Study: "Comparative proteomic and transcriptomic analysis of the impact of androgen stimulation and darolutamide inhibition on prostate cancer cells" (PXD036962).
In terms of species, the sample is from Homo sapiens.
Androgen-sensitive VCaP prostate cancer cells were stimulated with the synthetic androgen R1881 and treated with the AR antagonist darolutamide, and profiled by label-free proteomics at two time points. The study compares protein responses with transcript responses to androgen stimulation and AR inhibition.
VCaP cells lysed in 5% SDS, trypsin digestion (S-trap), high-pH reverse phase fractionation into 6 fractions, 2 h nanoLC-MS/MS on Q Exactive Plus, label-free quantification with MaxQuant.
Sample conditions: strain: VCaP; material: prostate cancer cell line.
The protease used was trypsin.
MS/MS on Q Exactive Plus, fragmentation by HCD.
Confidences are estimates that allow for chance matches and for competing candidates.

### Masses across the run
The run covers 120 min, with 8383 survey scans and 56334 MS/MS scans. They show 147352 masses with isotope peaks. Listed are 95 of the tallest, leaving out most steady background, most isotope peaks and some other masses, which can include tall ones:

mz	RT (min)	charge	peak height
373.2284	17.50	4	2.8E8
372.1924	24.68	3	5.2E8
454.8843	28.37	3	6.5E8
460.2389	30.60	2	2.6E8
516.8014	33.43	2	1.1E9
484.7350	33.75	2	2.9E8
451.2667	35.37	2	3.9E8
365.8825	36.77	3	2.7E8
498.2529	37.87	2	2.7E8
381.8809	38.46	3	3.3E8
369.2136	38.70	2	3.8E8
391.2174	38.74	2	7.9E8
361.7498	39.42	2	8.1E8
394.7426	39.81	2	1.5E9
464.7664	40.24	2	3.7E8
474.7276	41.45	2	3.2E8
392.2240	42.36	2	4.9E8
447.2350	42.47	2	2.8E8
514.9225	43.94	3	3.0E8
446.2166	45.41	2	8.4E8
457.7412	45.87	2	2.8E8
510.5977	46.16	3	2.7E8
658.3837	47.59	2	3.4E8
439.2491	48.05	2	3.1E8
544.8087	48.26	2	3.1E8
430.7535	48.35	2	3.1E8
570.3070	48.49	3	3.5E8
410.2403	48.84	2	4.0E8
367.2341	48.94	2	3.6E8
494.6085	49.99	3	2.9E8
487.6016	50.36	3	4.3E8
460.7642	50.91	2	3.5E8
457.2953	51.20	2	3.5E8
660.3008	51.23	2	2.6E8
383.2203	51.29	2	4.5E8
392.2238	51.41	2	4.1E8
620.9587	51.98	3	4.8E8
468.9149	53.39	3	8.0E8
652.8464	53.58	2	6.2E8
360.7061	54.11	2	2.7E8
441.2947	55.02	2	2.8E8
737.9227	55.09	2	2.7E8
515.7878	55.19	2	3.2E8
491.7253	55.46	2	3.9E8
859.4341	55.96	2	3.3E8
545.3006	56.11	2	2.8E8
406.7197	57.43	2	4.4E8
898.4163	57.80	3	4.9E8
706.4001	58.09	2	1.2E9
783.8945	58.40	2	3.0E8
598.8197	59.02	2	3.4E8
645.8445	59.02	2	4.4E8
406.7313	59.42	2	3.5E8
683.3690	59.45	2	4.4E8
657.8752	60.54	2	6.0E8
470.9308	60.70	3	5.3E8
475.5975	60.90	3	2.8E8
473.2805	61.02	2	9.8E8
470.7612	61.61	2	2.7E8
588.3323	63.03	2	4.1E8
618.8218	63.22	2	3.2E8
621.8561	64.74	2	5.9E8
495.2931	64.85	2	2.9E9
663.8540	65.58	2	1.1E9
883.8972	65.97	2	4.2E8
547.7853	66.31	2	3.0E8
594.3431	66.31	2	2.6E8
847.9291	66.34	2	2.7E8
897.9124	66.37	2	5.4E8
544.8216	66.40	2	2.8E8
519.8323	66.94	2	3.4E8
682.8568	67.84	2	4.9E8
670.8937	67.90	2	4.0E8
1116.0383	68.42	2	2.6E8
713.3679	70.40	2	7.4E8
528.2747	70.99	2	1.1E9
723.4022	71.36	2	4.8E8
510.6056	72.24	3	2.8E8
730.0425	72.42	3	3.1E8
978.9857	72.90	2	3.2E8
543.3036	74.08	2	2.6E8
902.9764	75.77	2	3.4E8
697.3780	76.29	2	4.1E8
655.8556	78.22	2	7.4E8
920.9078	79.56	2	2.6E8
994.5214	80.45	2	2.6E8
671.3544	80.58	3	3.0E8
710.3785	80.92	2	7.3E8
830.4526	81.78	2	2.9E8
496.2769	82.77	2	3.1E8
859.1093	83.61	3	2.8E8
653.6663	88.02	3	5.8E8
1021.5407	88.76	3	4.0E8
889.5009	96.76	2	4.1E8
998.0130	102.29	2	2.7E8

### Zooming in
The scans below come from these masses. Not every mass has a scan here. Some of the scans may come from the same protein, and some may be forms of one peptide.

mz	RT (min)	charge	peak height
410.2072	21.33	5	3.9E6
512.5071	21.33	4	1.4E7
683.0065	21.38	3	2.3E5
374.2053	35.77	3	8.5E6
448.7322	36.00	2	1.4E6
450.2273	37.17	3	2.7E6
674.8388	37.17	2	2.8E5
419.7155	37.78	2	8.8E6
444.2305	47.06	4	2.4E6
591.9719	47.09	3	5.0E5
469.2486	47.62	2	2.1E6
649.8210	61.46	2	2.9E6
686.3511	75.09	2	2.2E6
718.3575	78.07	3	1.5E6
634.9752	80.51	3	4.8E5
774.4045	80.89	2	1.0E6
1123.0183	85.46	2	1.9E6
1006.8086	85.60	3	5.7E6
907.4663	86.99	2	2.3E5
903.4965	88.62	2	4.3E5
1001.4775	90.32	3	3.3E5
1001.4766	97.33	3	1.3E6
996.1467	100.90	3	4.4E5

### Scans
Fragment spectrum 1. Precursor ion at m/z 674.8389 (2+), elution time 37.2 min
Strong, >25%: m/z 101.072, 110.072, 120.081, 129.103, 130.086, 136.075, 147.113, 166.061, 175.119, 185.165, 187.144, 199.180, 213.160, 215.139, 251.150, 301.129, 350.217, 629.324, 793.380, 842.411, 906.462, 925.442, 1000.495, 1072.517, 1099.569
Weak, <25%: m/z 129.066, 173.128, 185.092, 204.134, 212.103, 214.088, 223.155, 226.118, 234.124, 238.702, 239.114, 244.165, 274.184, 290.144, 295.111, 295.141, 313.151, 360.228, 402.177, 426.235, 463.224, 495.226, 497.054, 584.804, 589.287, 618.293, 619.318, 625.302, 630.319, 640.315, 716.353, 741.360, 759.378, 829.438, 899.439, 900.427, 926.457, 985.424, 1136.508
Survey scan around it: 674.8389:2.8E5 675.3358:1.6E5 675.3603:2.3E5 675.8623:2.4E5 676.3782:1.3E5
Peak assignments: {"y1 +R": 175.119, "y2 +D": 290.144, "y5 +NHV": 640.315, "y6 +T": 741.360, "y7 +T": 842.411, "y8 2+ +M(ox)": 495.226, "y9 +F": 1136.508, "y10 2+ +V": 618.293, "b2 +IV": 213.160, "b3 +F": 360.228, "y8-CH4SO": 925.442, "y8-CH4SO 2+": 463.224, "y9-CH4SO": 1072.517, "a2": 185.165, "imm. H": 110.072, "imm. F": 120.081}
Candidates:
1) IVFM(ox)TTNHVDR (high, 99%)
From: Mitochondrial chaperone BCS1 (BCS1L, Q9Y276)

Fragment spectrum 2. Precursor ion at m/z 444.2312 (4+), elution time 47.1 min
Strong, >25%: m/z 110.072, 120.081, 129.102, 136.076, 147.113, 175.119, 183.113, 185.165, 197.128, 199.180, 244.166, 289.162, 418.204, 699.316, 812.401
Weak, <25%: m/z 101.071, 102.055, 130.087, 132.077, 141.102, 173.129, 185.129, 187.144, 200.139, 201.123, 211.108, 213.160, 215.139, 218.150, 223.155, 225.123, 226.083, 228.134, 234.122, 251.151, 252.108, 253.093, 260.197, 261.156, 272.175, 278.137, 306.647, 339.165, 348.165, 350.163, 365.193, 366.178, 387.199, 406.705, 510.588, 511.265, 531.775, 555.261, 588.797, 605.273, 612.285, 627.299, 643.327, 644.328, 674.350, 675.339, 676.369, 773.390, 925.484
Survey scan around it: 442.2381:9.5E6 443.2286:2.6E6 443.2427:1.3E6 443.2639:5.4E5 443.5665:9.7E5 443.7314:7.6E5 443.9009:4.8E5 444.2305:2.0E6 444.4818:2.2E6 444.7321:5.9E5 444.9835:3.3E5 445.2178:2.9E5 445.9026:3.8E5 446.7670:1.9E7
Peak assignments: {"y1 +R": 175.119, "y2 +N": 289.162, "y3 +E": 418.204, "y4 +H": 555.261, "y4 2+": 278.137, "y5 +G": 612.285, "y5 2+": 306.647, "y6 +S": 699.316, "y6 2+": 350.163, "y7 +L": 812.401, "y7 2+": 406.705, "y8 +I": 925.484, "y9 2+ +H": 531.775, "y10 2+ +N": 588.797, "b2 +LN": 228.134, "b2-NH3": 211.108, "b3-NH3": 339.165, "a2": 200.139, "int LNH": 365.193, "imm. Q": 101.071, "imm. E": 102.055, "imm. H": 110.072}
Candidates:
1) LNQELNHILSGHENR (high, 99%)
From: Coiled-coil domain-containing protein 149 (CCDC149, Q6ZUS6)

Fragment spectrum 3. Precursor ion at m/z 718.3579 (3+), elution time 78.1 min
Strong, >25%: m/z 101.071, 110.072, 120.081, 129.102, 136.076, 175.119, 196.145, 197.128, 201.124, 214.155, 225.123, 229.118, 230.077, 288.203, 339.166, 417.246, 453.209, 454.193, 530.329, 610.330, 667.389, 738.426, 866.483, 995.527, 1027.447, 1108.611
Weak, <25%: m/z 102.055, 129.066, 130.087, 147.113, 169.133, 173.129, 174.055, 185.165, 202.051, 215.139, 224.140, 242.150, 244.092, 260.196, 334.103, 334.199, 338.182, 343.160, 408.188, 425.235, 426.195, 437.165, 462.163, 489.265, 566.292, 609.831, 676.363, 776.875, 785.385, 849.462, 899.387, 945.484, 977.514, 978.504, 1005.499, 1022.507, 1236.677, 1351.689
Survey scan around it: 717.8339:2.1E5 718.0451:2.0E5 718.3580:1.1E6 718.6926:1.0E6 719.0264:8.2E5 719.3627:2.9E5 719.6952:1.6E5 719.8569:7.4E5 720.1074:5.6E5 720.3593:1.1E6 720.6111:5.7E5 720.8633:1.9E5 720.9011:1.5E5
Peak assignments: {"y1 +R": 175.119, "y2 +L": 288.203, "y3 +E": 417.246, "y4 +L": 530.329, "y5 +H": 667.389, "y5 2+": 334.199, "y6 +A": 738.426, "y7 +Q": 866.483, "y8 +E": 995.527, "y9 +I": 1108.611, "y10 +Q": 1236.677, "y11 +D": 1351.689, "y12 2+ +W(diox)": 785.385, "b2 +QL": 242.150, "y7-NH3": 849.462, "y7-NH3 2+": 425.235, "y8-H2O": 977.514, "y8-NH3": 978.504, "y8-H2O 2+": 489.265, "y10-H2O 2+": 609.831, "y10-NH3 2+": 610.330, "y12-NH3 2+": 776.875, "b2-H2O": 224.140, "b2-NH3": 225.123, "b3-H2O": 338.182, "b3-NH3": 339.166, "b4-H2O": 453.209, "b4-NH3": 454.193, "b5-H2O": 566.292, "b7-H2O": 899.387, "b8-H2O": 1027.447, "a1": 101.071, "a2": 214.155, "int DL-CO": 201.124, "int DL": 229.118, "int ND": 230.077, "int DQ": 244.092, "int W(diox)D": 334.103, "int LND": 343.160, "int W(diox)DQ": 462.163, "imm. E": 102.055, "imm. H": 110.072}
Candidates:
1) QLNDLW(diox)DQIEQAHLELR (fairly high, 90%)
From: Cell division cycle 5-like protein (CDC5L, Q99459)

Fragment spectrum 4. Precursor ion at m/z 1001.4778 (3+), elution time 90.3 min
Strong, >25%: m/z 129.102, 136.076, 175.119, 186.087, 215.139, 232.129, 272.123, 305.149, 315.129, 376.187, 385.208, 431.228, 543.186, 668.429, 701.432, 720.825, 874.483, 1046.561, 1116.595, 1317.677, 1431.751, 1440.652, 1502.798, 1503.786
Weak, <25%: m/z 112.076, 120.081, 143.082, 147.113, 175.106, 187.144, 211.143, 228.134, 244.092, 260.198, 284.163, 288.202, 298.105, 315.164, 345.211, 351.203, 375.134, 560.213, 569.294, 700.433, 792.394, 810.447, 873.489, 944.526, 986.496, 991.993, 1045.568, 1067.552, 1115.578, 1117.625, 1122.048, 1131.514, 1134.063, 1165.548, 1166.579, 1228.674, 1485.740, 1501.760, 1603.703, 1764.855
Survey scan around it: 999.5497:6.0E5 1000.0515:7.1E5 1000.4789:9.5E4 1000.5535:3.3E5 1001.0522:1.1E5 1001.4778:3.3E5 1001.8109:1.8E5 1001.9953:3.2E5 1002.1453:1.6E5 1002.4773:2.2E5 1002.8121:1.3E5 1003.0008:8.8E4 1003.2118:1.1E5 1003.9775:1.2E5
Peak assignments: {"y1 +K": 147.113, "y2 +L": 260.198, "y7": 792.394, "y9 +FK": 1067.552, "y12 +EED": 1440.652, "y12 2+": 720.825, "y13 +Y": 1603.703, "y20 2+": 1122.048, "y21 2+ +S": 1165.548, "b2 +AN": 186.087, "b3 +E": 315.129, "b5 +MN": 560.213, "y1-H2O": 129.102, "b3-NH3": 298.105, "b5-NH3": 543.186, "int NIS": 315.164, "int NEM": 375.134, "imm. F": 120.081, "imm. Y": 136.076}
Candidates:
1) ANEMNISPASLASLYEEDFKQDM(ox)AALK (fairly high, 90%)
From: Probable cysteine--tRNA ligase, mitochondrial (CARS2, Q9HA77)

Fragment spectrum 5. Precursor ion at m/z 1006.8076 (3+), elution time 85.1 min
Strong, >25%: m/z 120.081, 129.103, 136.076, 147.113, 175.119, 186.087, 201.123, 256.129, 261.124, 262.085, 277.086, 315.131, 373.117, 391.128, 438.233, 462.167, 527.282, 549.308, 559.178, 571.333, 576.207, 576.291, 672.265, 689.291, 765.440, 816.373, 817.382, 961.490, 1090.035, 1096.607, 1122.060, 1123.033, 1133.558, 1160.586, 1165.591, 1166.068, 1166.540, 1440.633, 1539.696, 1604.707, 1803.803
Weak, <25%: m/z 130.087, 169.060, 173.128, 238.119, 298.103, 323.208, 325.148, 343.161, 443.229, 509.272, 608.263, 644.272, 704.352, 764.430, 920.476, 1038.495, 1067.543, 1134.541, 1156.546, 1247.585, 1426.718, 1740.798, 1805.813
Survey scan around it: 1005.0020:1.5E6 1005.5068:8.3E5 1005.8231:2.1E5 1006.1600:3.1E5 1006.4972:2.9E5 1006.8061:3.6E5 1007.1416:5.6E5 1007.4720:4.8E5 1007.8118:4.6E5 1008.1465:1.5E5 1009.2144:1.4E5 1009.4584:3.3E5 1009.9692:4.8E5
Against scan 4, the neutral mass is about 15.99 Da heavier. Recurring here: scan 4's b2, b3, y1, y9 and y20 2+. Moved by the same mass: scan 4's b5 to 576.207.
Peak assignments: {"y1 +K": 147.113, "y5": 549.308, "y8 +KQD": 920.476, "y9 +F": 1067.543, "y20 2+": 1122.060, "b2 +AN": 186.087, "b3 +E": 315.131, "b4 +M(ox)": 462.167, "b5 +N": 576.207, "b6 +I": 689.291, "y1-H2O": 129.103, "y1-NH3": 130.087, "y21-H2O 2+": 1156.546, "b2-NH3": 169.060, "b3-NH3": 298.103, "b5-NH3": 559.178, "b6-NH3": 672.265, "int SPA-H2O": 238.119, "int SPA": 256.129, "int SPAS": 343.161, "int NEM(ox)-H2O": 373.117, "int NEM(ox)": 391.128, "int PASLAS": 527.282, "imm. F": 120.081, "imm. Y": 136.076}
Candidates:
1) ANEM(ox)NISPASLASLYEEDFKQDM(ox)AALK (fairly high, 90%)
From: Probable cysteine--tRNA ligase, mitochondrial (CARS2, Q9HA77)

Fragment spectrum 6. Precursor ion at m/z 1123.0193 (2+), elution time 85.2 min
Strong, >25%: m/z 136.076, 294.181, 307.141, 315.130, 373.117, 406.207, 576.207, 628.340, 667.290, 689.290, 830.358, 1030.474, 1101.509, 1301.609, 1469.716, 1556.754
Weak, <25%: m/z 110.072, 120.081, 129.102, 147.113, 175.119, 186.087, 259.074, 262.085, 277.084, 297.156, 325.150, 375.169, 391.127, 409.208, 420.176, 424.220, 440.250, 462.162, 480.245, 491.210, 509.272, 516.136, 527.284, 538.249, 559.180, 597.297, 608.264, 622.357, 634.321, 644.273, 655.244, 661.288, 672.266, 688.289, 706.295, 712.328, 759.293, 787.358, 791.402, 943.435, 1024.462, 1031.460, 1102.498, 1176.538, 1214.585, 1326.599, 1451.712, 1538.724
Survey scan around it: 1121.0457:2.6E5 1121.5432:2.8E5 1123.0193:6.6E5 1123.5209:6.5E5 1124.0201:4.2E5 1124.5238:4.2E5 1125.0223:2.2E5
Compared with scan 4, the neutral mass is about 757.39 Da lighter. Recurring here: that scan's b2, b3 and y1.
Peak assignments: {"y1 +K": 147.113, "y2 +F": 294.181, "y3 +D": 409.208, "y4 +E": 538.249, "y5 +E": 667.290, "y6 +Y": 830.358, "y7 +L": 943.435, "y8 +S": 1030.474, "y9 +A": 1101.509, "y10 +L": 1214.585, "y11 +S": 1301.609, "y13 +PA": 1469.716, "y14 +S": 1556.754, "b2 +AN": 186.087, "b3 +E": 315.130, "b4 +M(ox)": 462.162, "b5 +N": 576.207, "b6 +I": 689.290, "b10": 1031.460, "y1-H2O": 129.102, "y13-H2O": 1451.712, "y14-H2O": 1538.724, "b5-NH3": 559.180, "b6-NH3": 672.266, "b7-CH4SO": 712.328, "b7-NH3": 759.293, "int EM(ox)-H2O": 259.074, "int M(ox)N": 262.085, "int EM(ox)": 277.084, "int NEM(ox)-H2O": 373.117, "int M(ox)NI": 375.169, "int NEM(ox)": 391.127, "int PASLA": 440.250, "int PASLAS": 527.284, "imm. F": 120.081, "imm. Y": 136.076}
Candidates:
1) ANEM(ox)NISPASLASLYEEDFK (high, 99%)
From: Probable cysteine--tRNA ligase, mitochondrial (CARS2, Q9HA77)

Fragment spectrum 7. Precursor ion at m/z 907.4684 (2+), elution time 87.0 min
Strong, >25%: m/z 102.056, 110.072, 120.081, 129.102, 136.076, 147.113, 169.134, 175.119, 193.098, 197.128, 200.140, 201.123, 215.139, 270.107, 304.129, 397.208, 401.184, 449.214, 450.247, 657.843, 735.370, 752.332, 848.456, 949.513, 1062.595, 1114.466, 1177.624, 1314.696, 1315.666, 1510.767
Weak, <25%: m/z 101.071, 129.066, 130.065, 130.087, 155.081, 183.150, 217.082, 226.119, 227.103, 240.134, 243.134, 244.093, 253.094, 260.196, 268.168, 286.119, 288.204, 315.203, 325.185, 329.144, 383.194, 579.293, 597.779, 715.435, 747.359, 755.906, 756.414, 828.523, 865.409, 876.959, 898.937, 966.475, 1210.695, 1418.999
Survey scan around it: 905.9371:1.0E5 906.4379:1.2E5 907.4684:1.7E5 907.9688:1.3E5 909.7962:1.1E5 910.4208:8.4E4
Peak assignments: {"y1 +R": 175.119, "y4 +FGA": 450.247, "y5 +E": 579.293, "y7 +GV": 735.370, "y8 +I": 848.456, "y9 +T": 949.513, "y10 +L": 1062.595, "y11 +D": 1177.624, "y12 +H": 1314.696, "y12 2+": 657.843, "y14 2+ +PV": 755.906, "b2 +(fo)-FQ": 304.129, "b3 +P": 401.184, "b6 +VHD": 752.332, "b7 +L": 865.409, "b8 +T": 966.475, "b2-H2O": 286.119, "int GA": 129.066, "int PV-CO": 169.134, "int PV": 197.128, "int LT": 215.139, "int QP": 226.119, "int HD": 253.094, "int QPV": 325.185, "int PVHD": 449.214, "imm. Q": 101.071, "imm. E": 102.056, "imm. H": 110.072, "imm. F": 120.081, "y14 2+ 13C": 756.414}
Candidates:
1) (fo)-FQPVHDLTIGVEFGAR (medium, 80%)
2) something unlisted (very low, 20%)
From: Ras-related protein Rab-2A (RAB2A, P61019) (or a close relative), if the peptide is right

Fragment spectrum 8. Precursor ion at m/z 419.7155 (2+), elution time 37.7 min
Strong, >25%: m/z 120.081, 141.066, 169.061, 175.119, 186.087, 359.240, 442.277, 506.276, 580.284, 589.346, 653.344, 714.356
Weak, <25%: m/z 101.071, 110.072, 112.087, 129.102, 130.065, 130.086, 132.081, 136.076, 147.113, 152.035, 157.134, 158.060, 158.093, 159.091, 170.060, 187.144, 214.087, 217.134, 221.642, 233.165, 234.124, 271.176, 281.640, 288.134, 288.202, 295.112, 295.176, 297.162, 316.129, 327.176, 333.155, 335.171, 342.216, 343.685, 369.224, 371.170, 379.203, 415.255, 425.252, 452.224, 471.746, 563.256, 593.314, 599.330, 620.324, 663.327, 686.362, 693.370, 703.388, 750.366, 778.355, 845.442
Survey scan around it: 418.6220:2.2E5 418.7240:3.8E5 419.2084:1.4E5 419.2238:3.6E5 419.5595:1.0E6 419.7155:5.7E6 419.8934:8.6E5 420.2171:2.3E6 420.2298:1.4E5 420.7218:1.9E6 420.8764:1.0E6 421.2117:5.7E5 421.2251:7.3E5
Peak assignments: {"y1 +R": 175.119, "y2 +I": 288.202, "y3 +A": 359.240, "y4 +M(ox)": 506.276, "y5 +F": 653.344, "y5 2+": 327.176, "b2 +AN": 186.087, "b3 +F": 333.155, "y2-NH3": 271.176, "y3-NH3": 342.216, "y4-CH4SO": 442.277, "y5-CH4SO": 589.346, "y5-CH4SO 2+": 295.176, "y6-CH4SO": 703.388, "y6-NH3": 750.366, "b2-NH3": 169.061, "b3-NH3": 316.129, "a2": 158.093, "imm. R-NH3": 112.087, "imm. F": 120.081}
Candidates:
1) ANFM(ox)AIR (high, 99%)
From: Golgi SNAP receptor complex member 1 (GOSR1, O95249)

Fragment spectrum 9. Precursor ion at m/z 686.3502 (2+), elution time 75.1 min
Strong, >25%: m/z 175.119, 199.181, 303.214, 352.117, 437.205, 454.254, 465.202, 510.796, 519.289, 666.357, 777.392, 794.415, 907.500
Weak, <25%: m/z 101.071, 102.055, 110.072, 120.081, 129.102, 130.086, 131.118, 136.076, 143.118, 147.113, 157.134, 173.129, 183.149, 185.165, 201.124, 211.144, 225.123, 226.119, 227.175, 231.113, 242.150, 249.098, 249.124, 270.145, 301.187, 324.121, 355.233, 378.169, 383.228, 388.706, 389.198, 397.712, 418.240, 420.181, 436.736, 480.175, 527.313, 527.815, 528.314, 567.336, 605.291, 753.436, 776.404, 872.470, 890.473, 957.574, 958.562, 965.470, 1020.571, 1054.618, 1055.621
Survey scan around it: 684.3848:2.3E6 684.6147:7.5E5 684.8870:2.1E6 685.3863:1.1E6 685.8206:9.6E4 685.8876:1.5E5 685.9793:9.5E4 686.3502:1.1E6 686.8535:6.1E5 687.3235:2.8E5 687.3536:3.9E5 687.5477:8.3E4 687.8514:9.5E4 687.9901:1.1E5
Peak assignments: {"y1 +R": 175.119, "y2 +K": 303.214, "y3 +D": 418.240, "y4 +T": 519.289, "y5 +F": 666.357, "y6 +Q": 794.415, "y6 2+": 397.712, "y7 +L": 907.500, "y7 2+": 454.254, "y8 2+ +L": 510.796, "y9 2+ +L": 567.336, "b3 +SC(triox)L": 352.117, "b4 +L": 465.202, "y6-H2O": 776.404, "y6-NH3": 777.392, "y6-H2O 2+": 388.706, "y6-NH3 2+": 389.198, "y7-NH3": 890.473, "a3": 324.121, "a4": 437.205, "int LL-CO": 199.181, "int LL": 227.175, "int FT-H2O": 231.113, "int LQ": 242.150, "int FT": 249.124, "int LLQ": 355.233, "int C(triox)LL": 378.169, "imm. Q": 101.071, "imm. F": 120.081}
Candidates:
1) SC(triox)LLLQFTDKR (fairly high, 90%)
From: Ras-related protein Rab-2A (RAB2A, P61019) (or a close relative)

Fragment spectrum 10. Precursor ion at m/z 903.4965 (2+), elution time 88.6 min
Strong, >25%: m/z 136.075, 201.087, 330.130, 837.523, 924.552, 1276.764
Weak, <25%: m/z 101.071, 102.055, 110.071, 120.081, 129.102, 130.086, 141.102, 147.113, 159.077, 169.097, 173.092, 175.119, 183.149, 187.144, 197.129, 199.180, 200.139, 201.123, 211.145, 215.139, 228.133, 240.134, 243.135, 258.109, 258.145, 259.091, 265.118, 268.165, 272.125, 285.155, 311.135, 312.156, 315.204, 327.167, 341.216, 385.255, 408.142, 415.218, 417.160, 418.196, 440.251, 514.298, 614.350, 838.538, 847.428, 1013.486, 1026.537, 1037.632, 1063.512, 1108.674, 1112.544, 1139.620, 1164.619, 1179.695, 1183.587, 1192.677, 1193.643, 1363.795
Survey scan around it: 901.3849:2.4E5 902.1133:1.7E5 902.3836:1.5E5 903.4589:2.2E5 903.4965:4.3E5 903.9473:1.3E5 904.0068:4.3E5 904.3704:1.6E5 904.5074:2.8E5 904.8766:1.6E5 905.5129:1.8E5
Peak assignments: {"y1 +R": 175.119, "y3 +PI": 385.255, "y4 +E": 514.298, "y7 +PLL": 837.523, "y8 +S": 924.552, "y9 +L": 1037.632, "y10 +A": 1108.674, "y12 +PA": 1276.764, "y13 +S": 1363.795, "b2 +AE": 201.087, "b3 +E": 330.130, "a2": 173.092, "int PA-CO": 141.102, "int PA": 169.097, "int PL-CO": 183.149, "int LS": 201.123, "int PL": 211.145, "int EL-CO": 215.139, "int PAA": 240.134, "int EL": 243.135, "int EE": 259.091, "int SPAA": 327.167, "int PAALS": 440.251, "imm. E": 102.055}
Candidates:
1) AEELSPAALSPLLEPIR (fairly high, 90%)
From: Rho guanine nucleotide exchange factor 35 (ARHGEF35, A5YM69)

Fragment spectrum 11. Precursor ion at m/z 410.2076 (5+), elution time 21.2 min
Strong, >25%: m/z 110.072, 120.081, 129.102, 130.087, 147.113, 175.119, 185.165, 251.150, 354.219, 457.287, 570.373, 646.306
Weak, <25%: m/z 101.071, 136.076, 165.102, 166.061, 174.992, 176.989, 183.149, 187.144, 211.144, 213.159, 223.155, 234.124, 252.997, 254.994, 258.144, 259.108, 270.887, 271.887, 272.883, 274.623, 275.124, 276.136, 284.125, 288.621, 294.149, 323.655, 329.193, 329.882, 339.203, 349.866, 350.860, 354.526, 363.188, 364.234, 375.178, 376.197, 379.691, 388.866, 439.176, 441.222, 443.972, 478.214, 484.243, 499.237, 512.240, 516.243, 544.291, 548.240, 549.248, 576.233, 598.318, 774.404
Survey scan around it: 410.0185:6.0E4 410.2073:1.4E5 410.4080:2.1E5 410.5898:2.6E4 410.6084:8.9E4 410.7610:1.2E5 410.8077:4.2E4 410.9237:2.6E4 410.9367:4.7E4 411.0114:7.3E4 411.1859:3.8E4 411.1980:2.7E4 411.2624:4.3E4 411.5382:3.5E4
Peak assignments: {"y1 +K": 147.113, "y3 +SE": 363.188, "y4 +D": 478.214, "y5 +A": 549.248, "y5 2+": 275.124, "y6 +P": 646.306, "y6 2+": 323.655, "y7 +K": 774.404, "b2 +VL": 213.159, "b10 3+": 376.197, "y1-H2O": 129.102, "y1-NH3": 130.087, "y2-H2O": 258.144, "y9-H2O 2+": 516.243, "a2": 185.165, "int PAD": 284.125, "int PIQ": 339.203, "int PGM(ox)H": 439.176, "int PGM(ox)HH": 576.233, "imm. Q": 101.071, "imm. H": 110.072}
Candidates:
1) VLPGM(ox)HHPIQM(ox)KPADSEK (fairly high, 90%)
From: CUGBP Elav-like family member 1 (CELF1, Q92879)

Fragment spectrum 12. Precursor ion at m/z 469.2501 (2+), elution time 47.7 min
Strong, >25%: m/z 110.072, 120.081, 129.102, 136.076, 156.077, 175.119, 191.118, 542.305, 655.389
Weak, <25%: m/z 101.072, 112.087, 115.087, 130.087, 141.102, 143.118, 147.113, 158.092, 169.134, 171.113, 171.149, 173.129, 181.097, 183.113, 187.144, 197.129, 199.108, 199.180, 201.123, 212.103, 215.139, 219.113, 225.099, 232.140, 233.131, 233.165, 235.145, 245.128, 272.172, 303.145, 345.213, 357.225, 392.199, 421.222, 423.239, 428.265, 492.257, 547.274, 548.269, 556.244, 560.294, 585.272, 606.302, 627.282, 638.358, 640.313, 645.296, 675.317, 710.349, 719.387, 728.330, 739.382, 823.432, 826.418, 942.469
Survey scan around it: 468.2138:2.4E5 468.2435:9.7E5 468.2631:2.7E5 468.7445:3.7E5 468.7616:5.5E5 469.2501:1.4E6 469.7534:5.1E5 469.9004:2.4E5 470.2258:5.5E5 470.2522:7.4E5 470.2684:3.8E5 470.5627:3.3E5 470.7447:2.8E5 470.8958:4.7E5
Peak assignments: {"y1 +R": 175.119, "y3 +VM(ox)": 421.222, "y4 +A": 492.257, "y5 +N": 606.302, "y6 +L": 719.387, "b2 +AF": 219.113, "y1-NH3": 158.092, "y3-CH4SO": 357.225, "y5-CH4SO": 542.305, "y6-CH4SO": 655.389, "a2": 191.118, "imm. R-NH3": 112.087, "imm. F": 120.081}
Candidates:
1) AFLNAVM(ox)R (high, 99%)
From: Chromodomain-helicase-DNA-binding protein 3 (CHD3, Q12873)

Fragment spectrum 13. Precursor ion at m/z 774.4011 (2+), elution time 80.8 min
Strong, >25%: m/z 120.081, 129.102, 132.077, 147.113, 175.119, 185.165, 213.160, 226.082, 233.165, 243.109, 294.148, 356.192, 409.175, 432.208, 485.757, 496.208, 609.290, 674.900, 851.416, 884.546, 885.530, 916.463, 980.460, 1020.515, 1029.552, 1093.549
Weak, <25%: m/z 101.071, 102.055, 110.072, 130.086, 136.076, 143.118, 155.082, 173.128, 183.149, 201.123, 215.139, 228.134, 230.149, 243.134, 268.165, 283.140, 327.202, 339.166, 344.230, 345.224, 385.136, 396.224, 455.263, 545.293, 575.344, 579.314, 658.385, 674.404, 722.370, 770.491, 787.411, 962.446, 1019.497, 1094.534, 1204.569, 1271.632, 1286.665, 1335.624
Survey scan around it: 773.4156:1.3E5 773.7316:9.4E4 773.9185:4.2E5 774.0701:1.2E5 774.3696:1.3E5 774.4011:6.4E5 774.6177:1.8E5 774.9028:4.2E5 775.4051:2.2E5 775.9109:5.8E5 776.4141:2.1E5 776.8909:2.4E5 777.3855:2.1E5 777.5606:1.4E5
Peak assignments: {"y1 +K": 147.113, "y2 +M(ox)": 294.148, "y3 +D": 409.175, "y4 +S": 496.208, "y5 +L": 609.290, "y6 +L": 722.370, "y7 +E": 851.416, "y8 +E": 980.460, "y9 +L": 1093.549, "b2 +VL": 213.160, "b3 +N": 327.202, "b4 +Q": 455.263, "y1-H2O": 129.102, "y1-NH3": 130.086, "y2-CH4SO": 230.149, "y4-CH4SO": 432.208, "y5-CH4SO": 545.293, "y8-CH4SO": 916.463, "y8-H2O": 962.446, "y9-CH4SO": 1029.552, "y10-NH3": 1204.569, "a2": 185.165, "int LNQ": 356.192, "imm. Q": 101.071, "imm. E": 102.055}
Candidates:
1) VLNQLEELLSDM(ox)K (high, 99%)
From: Chromodomain-helicase-DNA-binding protein 3 (CHD3, Q12873) (or a close relative)

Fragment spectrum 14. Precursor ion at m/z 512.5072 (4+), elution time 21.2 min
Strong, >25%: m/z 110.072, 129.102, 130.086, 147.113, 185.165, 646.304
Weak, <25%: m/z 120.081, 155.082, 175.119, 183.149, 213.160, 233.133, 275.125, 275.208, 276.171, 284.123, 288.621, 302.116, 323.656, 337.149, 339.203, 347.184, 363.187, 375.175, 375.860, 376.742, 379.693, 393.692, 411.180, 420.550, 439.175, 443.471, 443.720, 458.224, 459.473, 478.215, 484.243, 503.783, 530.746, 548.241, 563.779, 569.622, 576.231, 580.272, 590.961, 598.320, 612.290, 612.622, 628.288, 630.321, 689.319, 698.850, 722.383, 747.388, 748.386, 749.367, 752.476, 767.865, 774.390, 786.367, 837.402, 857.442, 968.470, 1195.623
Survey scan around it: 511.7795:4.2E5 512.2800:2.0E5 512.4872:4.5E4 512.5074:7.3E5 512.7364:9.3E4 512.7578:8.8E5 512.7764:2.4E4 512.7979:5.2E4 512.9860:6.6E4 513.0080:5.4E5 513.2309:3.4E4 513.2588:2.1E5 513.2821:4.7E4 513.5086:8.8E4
The same neutral mass as scan 11, in a different charge state and at about the same time. The peaks in common include scan 11's b2, y1, y3, y4, y6 and y6 2+.
Peak assignments: {"y1 +K": 147.113, "y3 +SE": 363.187, "y4 +D": 478.215, "y6 +PA": 646.304, "y6 2+": 323.656, "y11 2+": 630.321, "y11 3+": 420.550, "y12 2+ +H": 698.850, "y16 3+": 612.290, "y16 4+": 459.473, "b2 +VL": 213.160, "y1-H2O": 129.102, "y1-NH3": 130.086, "y6-H2O": 628.288, "y8-CH4SO": 857.442, "y11-CH4SO 2+": 598.320, "a2": 185.165, "int PG": 155.082, "int HH": 275.125, "int PAD": 284.123, "int PGM(ox)": 302.116, "int PIQ": 339.203, "int PGM(ox)H": 439.175, "int PGM(ox)HH": 576.231, "imm. H": 110.072, "y16 3+ 13C": 612.622}
Candidates:
1) VLPGM(ox)HHPIQM(ox)KPADSEK (high, 99%)
From: CUGBP Elav-like family member 1 (CELF1, Q92879)

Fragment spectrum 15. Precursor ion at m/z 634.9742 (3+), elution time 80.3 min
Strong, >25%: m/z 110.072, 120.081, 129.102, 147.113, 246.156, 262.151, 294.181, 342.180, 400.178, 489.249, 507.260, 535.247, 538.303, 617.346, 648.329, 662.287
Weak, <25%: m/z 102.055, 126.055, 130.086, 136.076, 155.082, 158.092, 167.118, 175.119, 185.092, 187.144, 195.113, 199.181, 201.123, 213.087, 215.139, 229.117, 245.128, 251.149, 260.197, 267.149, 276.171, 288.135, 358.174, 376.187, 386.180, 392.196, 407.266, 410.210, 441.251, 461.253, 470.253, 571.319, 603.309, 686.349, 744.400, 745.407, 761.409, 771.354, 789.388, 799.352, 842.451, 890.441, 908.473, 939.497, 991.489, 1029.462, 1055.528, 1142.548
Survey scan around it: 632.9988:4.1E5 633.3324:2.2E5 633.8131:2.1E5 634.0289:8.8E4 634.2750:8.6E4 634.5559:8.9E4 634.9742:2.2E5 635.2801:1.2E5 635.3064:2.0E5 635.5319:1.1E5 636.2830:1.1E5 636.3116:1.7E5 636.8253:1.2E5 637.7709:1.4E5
Peak assignments: {"y1 +R": 175.119, "y2 +A": 246.156, "y5 +LED": 603.309, "y6 +W": 789.388, "y7 +T": 890.441, "y8 +T": 991.489, "b5": 662.287, "b6 +H": 799.352, "b6 2+": 400.178, "y1-NH3": 158.092, "a6": 771.354, "imm. E": 102.055, "imm. H": 110.072, "imm. F": 120.081}
Candidates:
1) (fo)-RDTFNHLTTWLEDAR (medium, 65%)
2) RDT(fo)FNHLTTWLEDAR (very low, 10%)
3) something unlisted (very low, 25%)
The site of the modification is ambiguous.
From: Ras-related protein Rab-2A (RAB2A, P61019), if the peptide is right

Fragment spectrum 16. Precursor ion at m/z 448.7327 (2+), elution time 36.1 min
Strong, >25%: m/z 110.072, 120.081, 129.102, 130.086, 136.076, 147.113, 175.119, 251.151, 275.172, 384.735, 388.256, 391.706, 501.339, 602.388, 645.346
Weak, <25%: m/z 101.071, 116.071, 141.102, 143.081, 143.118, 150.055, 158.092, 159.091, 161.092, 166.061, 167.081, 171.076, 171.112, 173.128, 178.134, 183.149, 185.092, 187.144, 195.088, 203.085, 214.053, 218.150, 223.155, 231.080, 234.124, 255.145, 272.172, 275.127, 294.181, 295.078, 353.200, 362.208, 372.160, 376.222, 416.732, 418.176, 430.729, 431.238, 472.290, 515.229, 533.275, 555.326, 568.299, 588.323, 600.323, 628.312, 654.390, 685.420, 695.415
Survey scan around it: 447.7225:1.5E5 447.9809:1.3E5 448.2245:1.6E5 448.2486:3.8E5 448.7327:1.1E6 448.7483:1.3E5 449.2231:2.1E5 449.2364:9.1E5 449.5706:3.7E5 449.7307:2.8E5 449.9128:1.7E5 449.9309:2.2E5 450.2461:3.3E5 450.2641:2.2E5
Peak assignments: {"y1 +K": 147.113, "y2 +A": 218.150, "y3 +G": 275.172, "y4 +L": 388.256, "y5 +I": 501.339, "y6 +T": 602.388, "b2 +M(ox)M(ox)": 295.078, "y1-H2O": 129.102, "y1-NH3": 130.086, "y7-CH4SO": 685.420, "b2-CH4SO": 231.080, "precursor-CH4SO 2+": 416.732}
Candidates:
1) M(ox)M(ox)TILGAK (high, 99%)
From: Chromodomain-helicase-DNA-binding protein 3 (CHD3, Q12873)
Likely co-fragmented peptide: KC(cam)EPIVM(ox)TVPR, charge 3, m/z 449.24; its peaks: y1 175.119, y2 272.172, b3 418.176, y4 472.290, b4 515.229, b5 628.312

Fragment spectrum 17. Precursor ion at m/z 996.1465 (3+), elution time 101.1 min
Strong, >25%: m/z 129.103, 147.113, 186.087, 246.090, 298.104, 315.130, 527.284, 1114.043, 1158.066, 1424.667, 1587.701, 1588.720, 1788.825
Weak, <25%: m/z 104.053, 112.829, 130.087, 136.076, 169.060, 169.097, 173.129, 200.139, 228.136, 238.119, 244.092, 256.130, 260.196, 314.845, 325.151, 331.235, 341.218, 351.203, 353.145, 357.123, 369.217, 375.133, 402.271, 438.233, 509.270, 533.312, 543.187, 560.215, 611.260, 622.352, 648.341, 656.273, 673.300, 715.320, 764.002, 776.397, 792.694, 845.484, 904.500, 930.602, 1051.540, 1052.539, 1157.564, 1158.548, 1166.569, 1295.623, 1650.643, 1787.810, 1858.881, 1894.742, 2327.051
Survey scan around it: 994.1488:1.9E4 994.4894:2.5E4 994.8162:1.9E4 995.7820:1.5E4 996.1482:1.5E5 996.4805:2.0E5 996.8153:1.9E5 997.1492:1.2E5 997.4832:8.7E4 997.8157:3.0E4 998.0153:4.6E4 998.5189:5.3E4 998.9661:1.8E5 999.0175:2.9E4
Relative to scan 4, this peptide measures about 15.99 Da lighter. The peaks in common include that scan's b2, b3, b5, y1 and y2. Moved by the same mass, divided by the ion's charge: that scan's y7 to 776.397, y9 to 1051.540, y12 to 1424.667, y20 2+ to 1114.043, y21 2+ to 1157.564.
Peak assignments: {"y1 +K": 147.113, "y2 +L": 260.196, "y3 +A": 331.235, "y4 +A": 402.271, "y5 +M": 533.312, "y6 +D": 648.341, "y7 +Q": 776.397, "y8 +K": 904.500, "y9 +F": 1051.540, "y10 +D": 1166.569, "y11 +E": 1295.623, "y12 +E": 1424.667, "y16": 1858.881, "y20 2+": 1114.043, "y21 2+ +S": 1157.564, "b2 +AN": 186.087, "b3 +E": 315.130, "b5 +MN": 560.215, "b6 +I": 673.300, "y1-H2O": 129.103, "y1-NH3": 130.087, "b2-NH3": 169.060, "b3-NH3": 298.104, "b5-NH3": 543.187, "b6-NH3": 656.273, "int PA": 169.097, "int NI-CO": 200.139, "int NI": 228.136, "int SPA-H2O": 238.119, "int NE": 244.092, "int MN": 246.090, "int SPA": 256.130, "int NEM-H2O": 357.123, "int NEM": 375.133, "int PASLAS": 527.284, "imm. M": 104.053, "imm. Y": 136.076, "y9 13C": 1052.539, "y21 2+ 13C": 1158.066}
Candidates:
1) ANEMNISPASLASLYEEDFKQDMAALK (high, 99%)
From: Probable cysteine--tRNA ligase, mitochondrial (CARS2, Q9HA77)

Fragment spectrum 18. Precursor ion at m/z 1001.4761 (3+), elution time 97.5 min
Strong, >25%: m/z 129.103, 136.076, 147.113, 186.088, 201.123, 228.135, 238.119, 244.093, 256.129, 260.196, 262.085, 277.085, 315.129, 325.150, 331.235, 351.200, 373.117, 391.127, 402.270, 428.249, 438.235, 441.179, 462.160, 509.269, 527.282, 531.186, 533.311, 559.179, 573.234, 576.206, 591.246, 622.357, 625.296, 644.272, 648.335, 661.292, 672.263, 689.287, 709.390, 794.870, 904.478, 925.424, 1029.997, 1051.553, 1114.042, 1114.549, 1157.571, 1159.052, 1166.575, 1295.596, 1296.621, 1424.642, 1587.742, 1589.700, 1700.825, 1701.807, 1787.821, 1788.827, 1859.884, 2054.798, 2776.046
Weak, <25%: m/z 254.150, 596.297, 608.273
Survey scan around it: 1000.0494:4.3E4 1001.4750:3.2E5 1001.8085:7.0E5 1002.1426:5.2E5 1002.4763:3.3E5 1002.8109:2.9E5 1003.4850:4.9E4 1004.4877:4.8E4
The same precursor as scan 4, but 7 min later. A modification may sit on another residue here, which would move the fragments between the two sites. Shared peaks include that scan's b2, b3, y1 and y2.
Peak assignments: {"y1 +K": 147.113, "y2 +L": 260.196, "y3 +A": 331.235, "y4 +A": 402.270, "y5 +M": 533.311, "y6 +D": 648.335, "y8 +KQ": 904.478, "y9 +F": 1051.553, "y10 +D": 1166.575, "y13 +YEE": 1587.742, "y14 +L": 1700.825, "y15 +S": 1787.821, "y18 2+ +SLA": 1029.997, "y20 2+ +PA": 1114.042, "y21 2+ +S": 1157.571, "b2 +AN": 186.088, "b3 +E": 315.129, "b4 +M(ox)": 462.160, "b5 +N": 576.206, "b6 +I": 689.287, "y1-H2O": 129.103, "b5-NH3": 559.179, "b6-NH3": 672.263, "a6": 661.292, "int IS": 201.123, "int NI": 228.135, "int SPA-H2O": 238.119, "int NE": 244.093, "int SPA": 256.129, "int M(ox)N": 262.085, "int EM(ox)": 277.085, "int NEM(ox)-H2O": 373.117, "int NEM(ox)": 391.127, "int PASLAS": 527.282, "imm. Y": 136.076, "y20 2+ 13C": 1114.549, "y15 13C": 1788.827}
Candidates:
1) ANEM(ox)NISPASLASLYEEDFKQDMAALK (high, 99%)
From: Probable cysteine--tRNA ligase, mitochondrial (CARS2, Q9HA77)

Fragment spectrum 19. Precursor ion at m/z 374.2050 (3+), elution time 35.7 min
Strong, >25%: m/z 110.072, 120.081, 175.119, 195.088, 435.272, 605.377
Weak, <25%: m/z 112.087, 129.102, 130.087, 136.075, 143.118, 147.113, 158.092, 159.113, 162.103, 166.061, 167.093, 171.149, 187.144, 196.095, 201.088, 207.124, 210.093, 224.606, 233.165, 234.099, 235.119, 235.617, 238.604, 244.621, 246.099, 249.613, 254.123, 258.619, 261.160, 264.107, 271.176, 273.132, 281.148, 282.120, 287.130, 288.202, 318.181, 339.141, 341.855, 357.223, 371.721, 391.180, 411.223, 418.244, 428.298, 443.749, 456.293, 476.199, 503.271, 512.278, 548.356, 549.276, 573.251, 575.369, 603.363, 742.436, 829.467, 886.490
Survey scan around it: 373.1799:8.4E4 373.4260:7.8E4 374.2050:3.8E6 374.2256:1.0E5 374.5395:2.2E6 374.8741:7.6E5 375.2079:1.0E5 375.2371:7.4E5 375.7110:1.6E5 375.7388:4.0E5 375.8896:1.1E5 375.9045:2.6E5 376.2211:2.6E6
Peak assignments: {"y1 +R": 175.119, "y2 +L": 288.202, "y3 +F": 435.272, "y4 +L": 548.356, "y5 +G": 605.377, "y6 +H": 742.436, "y6 2+": 371.721, "y7 +S": 829.467, "y8 +G": 886.490, "y8 2+": 443.749, "y9 2+ +H": 512.278, "y9 3+": 341.855, "b2 +PH": 235.119, "b5 2+ +GSH": 258.619, "b6 +G": 573.251, "b6 2+": 287.130, "y1-NH3": 158.092, "y2-NH3": 271.176, "y3-NH3": 418.244, "y9-H2O 2+": 503.271, "b5-H2O 2+": 249.613, "a2": 207.124, "int HG-CO": 167.093, "int HG": 195.088, "int LF-CO": 233.165, "int LF": 261.160, "int HGS-H2O": 264.107, "int HGS": 282.120, "int GLF": 318.181, "int GSHG": 339.141, "imm. H": 110.072, "imm. R-NH3": 112.087, "imm. F": 120.081}
Candidates:
1) PHGSHGLFLR (high, 99%)
From: GPI-anchor transamidase component GPAA1 (GPAA1, O43292)

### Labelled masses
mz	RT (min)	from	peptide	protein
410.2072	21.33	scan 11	VLPGM(ox)HHPIQM(ox)KPADSEK	CELF1
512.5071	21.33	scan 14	VLPGM(ox)HHPIQM(ox)KPADSEK	CELF1
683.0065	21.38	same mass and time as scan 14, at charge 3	VLPGM(ox)HHPIQM(ox)KPADSEK	CELF1
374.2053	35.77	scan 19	PHGSHGLFLR	GPAA1
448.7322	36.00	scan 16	M(ox)M(ox)TILGAK	CHD3
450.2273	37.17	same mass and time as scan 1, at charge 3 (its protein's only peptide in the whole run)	IVFM(ox)TTNHVDR	BCS1L (rests on one peptide)
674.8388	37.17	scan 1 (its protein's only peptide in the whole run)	IVFM(ox)TTNHVDR	BCS1L (rests on one peptide)
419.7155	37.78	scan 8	ANFM(ox)AIR	GOSR1
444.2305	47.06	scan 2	LNQELNHILSGHENR	CCDC149
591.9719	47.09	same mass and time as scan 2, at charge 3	LNQELNHILSGHENR	CCDC149
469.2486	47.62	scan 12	AFLNAVM(ox)R	CHD3
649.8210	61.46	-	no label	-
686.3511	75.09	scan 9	SC(triox)LLLQFTDKR	RAB2A (or a close relative)
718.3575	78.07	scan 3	QLNDLW(diox)DQIEQAHLELR	CDC5L
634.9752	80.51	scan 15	(fo)-RDTFNHLTTWLEDAR (uncertain)	RAB2A, if the peptide is right
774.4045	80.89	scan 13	VLNQLEELLSDM(ox)K	CHD3 (or a close relative)
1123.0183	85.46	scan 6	ANEM(ox)NISPASLASLYEEDFK	CARS2
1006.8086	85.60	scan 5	ANEM(ox)NISPASLASLYEEDFKQDM(ox)AALK	CARS2
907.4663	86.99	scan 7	(fo)-FQPVHDLTIGVEFGAR (uncertain)	RAB2A (or a close relative), if the peptide is right
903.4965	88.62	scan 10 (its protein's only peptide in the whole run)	AEELSPAALSPLLEPIR	ARHGEF35 (rests on one peptide)
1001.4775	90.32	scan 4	ANEMNISPASLASLYEEDFKQDM(ox)AALK	CARS2
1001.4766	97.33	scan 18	ANEM(ox)NISPASLASLYEEDFKQDMAALK	CARS2
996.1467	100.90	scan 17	ANEMNISPASLASLYEEDFKQDMAALK	CARS2

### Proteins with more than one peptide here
- Scans 4, 5, 6, 17 and 18: 2 peptides of Probable cysteine--tRNA ligase, mitochondrial (CARS2, Q9HA77). These scans cover residues 129-155 of its 564 residues.
- Scans 12, 13 and 16: 3 peptides of Chromodomain-helicase-DNA-binding protein 3 (CHD3, Q12873). These scans cover residues 185-192, 1419-1426 and 1864-1876 of its 2000 residues. 1 of the peptides could also come from a close relative.